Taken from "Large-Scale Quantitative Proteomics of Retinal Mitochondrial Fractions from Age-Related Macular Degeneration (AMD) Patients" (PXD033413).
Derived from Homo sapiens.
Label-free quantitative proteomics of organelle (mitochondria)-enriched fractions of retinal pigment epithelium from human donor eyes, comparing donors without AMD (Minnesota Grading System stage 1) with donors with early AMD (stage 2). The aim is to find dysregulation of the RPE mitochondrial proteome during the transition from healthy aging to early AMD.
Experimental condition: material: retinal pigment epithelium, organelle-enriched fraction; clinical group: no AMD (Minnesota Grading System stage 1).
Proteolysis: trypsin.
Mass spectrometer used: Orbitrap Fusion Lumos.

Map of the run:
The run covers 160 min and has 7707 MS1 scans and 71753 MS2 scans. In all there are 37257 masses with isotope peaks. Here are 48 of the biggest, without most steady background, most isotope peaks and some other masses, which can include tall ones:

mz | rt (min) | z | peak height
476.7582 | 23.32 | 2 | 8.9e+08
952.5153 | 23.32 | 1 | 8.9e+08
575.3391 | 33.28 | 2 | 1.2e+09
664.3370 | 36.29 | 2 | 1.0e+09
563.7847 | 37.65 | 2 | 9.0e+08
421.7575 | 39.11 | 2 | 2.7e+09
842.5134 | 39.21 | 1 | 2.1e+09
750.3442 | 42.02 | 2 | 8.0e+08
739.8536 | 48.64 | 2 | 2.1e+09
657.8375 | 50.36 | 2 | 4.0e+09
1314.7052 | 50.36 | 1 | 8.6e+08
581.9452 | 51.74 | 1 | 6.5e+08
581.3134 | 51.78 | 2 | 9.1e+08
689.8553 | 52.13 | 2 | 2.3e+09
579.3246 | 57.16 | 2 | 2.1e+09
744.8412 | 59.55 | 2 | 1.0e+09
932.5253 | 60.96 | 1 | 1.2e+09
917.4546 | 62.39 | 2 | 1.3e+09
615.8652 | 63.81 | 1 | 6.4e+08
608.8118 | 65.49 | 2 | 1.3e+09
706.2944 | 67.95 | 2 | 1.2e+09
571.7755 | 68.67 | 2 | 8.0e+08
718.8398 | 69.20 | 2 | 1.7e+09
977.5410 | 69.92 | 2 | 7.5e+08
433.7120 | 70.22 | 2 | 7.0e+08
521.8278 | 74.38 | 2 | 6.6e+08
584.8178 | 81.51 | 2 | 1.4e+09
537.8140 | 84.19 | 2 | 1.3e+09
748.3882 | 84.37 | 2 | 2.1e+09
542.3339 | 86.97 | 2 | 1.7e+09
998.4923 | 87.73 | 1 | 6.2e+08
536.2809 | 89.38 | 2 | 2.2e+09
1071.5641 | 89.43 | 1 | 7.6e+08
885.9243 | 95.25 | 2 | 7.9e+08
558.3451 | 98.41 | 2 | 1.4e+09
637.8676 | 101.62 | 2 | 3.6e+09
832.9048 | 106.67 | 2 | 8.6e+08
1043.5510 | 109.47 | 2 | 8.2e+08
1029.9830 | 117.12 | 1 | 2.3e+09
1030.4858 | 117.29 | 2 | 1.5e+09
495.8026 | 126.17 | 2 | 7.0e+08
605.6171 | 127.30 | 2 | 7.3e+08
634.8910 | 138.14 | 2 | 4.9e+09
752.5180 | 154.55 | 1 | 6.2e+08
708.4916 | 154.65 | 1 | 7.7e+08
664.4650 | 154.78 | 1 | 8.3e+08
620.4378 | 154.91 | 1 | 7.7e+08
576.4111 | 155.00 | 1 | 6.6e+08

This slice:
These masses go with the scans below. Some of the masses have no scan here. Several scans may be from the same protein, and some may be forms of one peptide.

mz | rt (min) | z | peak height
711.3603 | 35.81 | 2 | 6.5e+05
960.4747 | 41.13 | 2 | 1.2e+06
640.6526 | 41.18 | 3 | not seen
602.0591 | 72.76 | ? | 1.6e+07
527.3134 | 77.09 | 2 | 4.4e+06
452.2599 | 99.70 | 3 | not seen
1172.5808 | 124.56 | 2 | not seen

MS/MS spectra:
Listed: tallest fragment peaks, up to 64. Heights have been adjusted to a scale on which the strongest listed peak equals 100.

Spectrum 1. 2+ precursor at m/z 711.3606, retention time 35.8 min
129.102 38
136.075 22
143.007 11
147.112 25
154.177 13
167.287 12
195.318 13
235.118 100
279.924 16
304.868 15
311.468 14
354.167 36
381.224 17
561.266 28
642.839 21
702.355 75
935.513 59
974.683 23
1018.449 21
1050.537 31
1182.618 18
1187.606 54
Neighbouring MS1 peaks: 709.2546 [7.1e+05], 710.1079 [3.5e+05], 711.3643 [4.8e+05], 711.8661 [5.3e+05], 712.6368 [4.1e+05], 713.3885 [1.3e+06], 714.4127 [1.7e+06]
Explained peaks: 129.102 = y(1)-H2O, 147.112 = y(1), 235.118 = b(2), 354.167 = b(3)-H2O, 642.839 = y(12)²⁺, 702.355 = precursor-H2O²⁺, 935.513 = y(9), 1050.537 = y(10), 1187.606 = y(11)
Proposed peptide: HPHDPSFLLSGSK
Probability correct: 90%
From: GATOR2 complex protein WDR24 (WDR24, Q96S15)

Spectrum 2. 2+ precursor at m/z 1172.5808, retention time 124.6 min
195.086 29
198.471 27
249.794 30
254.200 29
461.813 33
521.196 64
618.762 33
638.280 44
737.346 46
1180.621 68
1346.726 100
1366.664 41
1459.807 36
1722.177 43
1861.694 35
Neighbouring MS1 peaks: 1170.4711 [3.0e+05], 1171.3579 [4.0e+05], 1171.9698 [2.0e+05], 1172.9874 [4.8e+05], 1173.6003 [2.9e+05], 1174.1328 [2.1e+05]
Explained peaks: 521.196 = b(5)-H2O, 638.280 = b(6), 737.346 = b(7), 1180.621 = y(10), 1366.664 = y(12)
Proposed peptide: [-17.0265]-QNPTDVVVAAGEPAILEC[+57.0215]QPPR
Probability correct: 60%
From: Roundabout homolog 2 (ROBO2, Q9HCK4), if the peptide is right

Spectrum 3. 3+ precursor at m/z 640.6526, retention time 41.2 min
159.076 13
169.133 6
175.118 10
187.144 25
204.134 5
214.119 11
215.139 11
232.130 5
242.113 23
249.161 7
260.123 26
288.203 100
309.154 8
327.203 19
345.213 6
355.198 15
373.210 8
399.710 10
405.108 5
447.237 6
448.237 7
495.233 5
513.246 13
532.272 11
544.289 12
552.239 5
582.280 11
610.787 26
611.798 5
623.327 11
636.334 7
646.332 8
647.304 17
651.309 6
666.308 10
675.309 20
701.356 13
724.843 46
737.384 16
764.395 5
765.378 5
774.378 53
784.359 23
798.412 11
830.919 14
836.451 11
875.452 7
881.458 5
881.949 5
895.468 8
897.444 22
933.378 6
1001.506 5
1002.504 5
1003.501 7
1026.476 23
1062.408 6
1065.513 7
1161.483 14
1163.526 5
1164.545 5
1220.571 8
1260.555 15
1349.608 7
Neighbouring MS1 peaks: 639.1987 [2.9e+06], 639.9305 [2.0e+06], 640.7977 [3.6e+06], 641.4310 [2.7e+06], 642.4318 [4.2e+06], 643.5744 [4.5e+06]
Explained peaks: 159.076 = b(2), 175.118 = y(1), 187.144 = int. TI-CO, 215.139 = int. TI, 232.130 = a(3), 242.113 = b(3)-H2O, 260.123 = b(3), 288.203 = y(2), 345.213 = a(4), 355.198 = b(4)-H2O, 373.210 = b(4), 532.272 = y(4), 582.280 = y(9)²⁺, 610.787 = y(10)²⁺, 647.304 = y(5), 666.308 = y(11)-H2O²⁺, 675.309 = y(11)²⁺, 724.843 = y(12)²⁺, 765.378 = y(13)-H2O²⁺, 774.378 = y(13)²⁺, 784.359 = y(6), 830.919 = y(14)²⁺, 881.458 = y(15)²⁺, 897.444 = y(7), 1026.476 = y(8), 1163.526 = y(9), 1220.571 = y(10), 1349.608 = y(11)
Proposed peptide: TGTIVVEGHELHDEDIR
Probability correct: 99%
From: Isoleucine--tRNA ligase, cytoplasmic (IARS1, P41252)

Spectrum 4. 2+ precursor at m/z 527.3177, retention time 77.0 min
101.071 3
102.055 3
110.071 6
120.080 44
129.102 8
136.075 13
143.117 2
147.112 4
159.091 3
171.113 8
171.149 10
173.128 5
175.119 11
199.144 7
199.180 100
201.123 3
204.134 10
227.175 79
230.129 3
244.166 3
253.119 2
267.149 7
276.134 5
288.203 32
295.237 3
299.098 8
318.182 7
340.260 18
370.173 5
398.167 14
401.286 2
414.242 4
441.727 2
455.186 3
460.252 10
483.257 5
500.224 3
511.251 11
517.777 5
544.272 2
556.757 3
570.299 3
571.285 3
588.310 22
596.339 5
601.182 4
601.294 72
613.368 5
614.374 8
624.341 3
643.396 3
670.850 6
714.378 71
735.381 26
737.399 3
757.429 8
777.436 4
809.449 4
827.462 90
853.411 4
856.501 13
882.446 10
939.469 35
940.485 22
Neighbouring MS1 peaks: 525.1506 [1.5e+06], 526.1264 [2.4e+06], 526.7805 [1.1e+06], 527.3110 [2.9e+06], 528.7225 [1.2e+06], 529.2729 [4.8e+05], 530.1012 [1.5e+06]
Explained peaks: 101.071 = imm(Q), 129.102 = y(1)-H2O, 147.112 = y(1), 199.180 = a(2), 204.134 = y(2), 227.175 = b(2), 340.260 = b(3), 370.173 = int. PSQG, 511.251 = int. PTPSQ, 714.378 = y(7), 809.449 = y(8)-H2O, 827.462 = y(8)
Proposed peptide: LLLPTPSQGK
Probability correct: 90%
From: Isoform 2 of Centromere protein M (CENPM, Q9NSP4-2)
Apparently also in the isolation window: IGFFQGDIR (2+), giving 171.113 = b(2), 175.119 = y(1), 288.203 = y(2), 318.182 = b(3), 460.252 = y(4), 588.310 = y(5), 735.381 = y(6), 882.446 = y(7), 939.469 = y(8)

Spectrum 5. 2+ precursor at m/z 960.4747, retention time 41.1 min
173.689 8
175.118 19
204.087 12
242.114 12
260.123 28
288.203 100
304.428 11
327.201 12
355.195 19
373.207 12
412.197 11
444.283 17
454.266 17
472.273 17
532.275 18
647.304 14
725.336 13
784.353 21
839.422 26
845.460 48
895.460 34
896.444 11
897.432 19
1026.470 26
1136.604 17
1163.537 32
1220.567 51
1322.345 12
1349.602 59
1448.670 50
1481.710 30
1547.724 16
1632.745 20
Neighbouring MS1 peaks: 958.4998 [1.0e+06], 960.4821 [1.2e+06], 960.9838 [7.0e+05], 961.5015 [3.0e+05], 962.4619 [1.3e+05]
Same neutral mass as scan 3, at another charge and at about the same time. Recurring here: scan 3's y(4), y(5), y(6), y(7), y(8), y(9), y(10) and y(11).
Explained peaks: 175.118 = y(1), 242.114 = b(3)-H2O, 260.123 = b(3), 288.203 = y(2), 355.195 = b(4)-H2O, 373.207 = b(4), 444.283 = a(5), 454.266 = b(5)-H2O, 472.273 = b(5), 532.275 = y(4), 647.304 = y(5), 784.353 = y(6), 897.432 = y(7), 1026.470 = y(8), 1136.604 = b(11), 1163.537 = y(9), 1220.567 = y(10), 1349.602 = y(11), 1448.670 = y(12), 1547.724 = y(13), 1632.745 = b(15)
Proposed peptide: TGTIVVEGHELHDEDIR
Probability correct: 99%
From: Isoleucine--tRNA ligase, cytoplasmic (IARS1, P41252)

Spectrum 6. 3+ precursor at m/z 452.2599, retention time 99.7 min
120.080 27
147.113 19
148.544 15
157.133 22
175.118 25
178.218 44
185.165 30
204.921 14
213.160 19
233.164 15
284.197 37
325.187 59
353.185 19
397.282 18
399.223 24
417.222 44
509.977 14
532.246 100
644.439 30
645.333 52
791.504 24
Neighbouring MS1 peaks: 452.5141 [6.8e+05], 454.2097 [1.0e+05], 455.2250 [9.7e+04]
Explained peaks: 175.118 = y(1), 185.165 = a(2), 213.160 = b(2), 284.197 = b(3), 397.282 = b(4), 399.223 = int. AIVD, 417.222 = y(3), 532.246 = y(4), 645.333 = y(5)
Proposed peptide: LVAIVDVIDQNR
Probability correct: 99%
From: Large ribosomal subunit protein eL14 (RPL14, P50914)

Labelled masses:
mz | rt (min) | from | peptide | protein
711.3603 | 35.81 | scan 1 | HPHDPSFLLSGSK | WDR24
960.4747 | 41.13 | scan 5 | TGTIVVEGHELHDEDIR | IARS1
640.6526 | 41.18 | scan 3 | TGTIVVEGHELHDEDIR | IARS1
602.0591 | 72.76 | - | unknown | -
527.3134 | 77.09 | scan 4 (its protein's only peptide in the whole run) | LLLPTPSQGK | CENPM (rests on one peptide)
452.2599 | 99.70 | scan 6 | LVAIVDVIDQNR | RPL14
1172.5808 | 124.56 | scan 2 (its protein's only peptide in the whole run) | [-17.0265]-QNPTDVVVAAGEPAILEC[+57.0215]QPPR (uncertain) | ROBO2, if the peptide is right (rests on one peptide)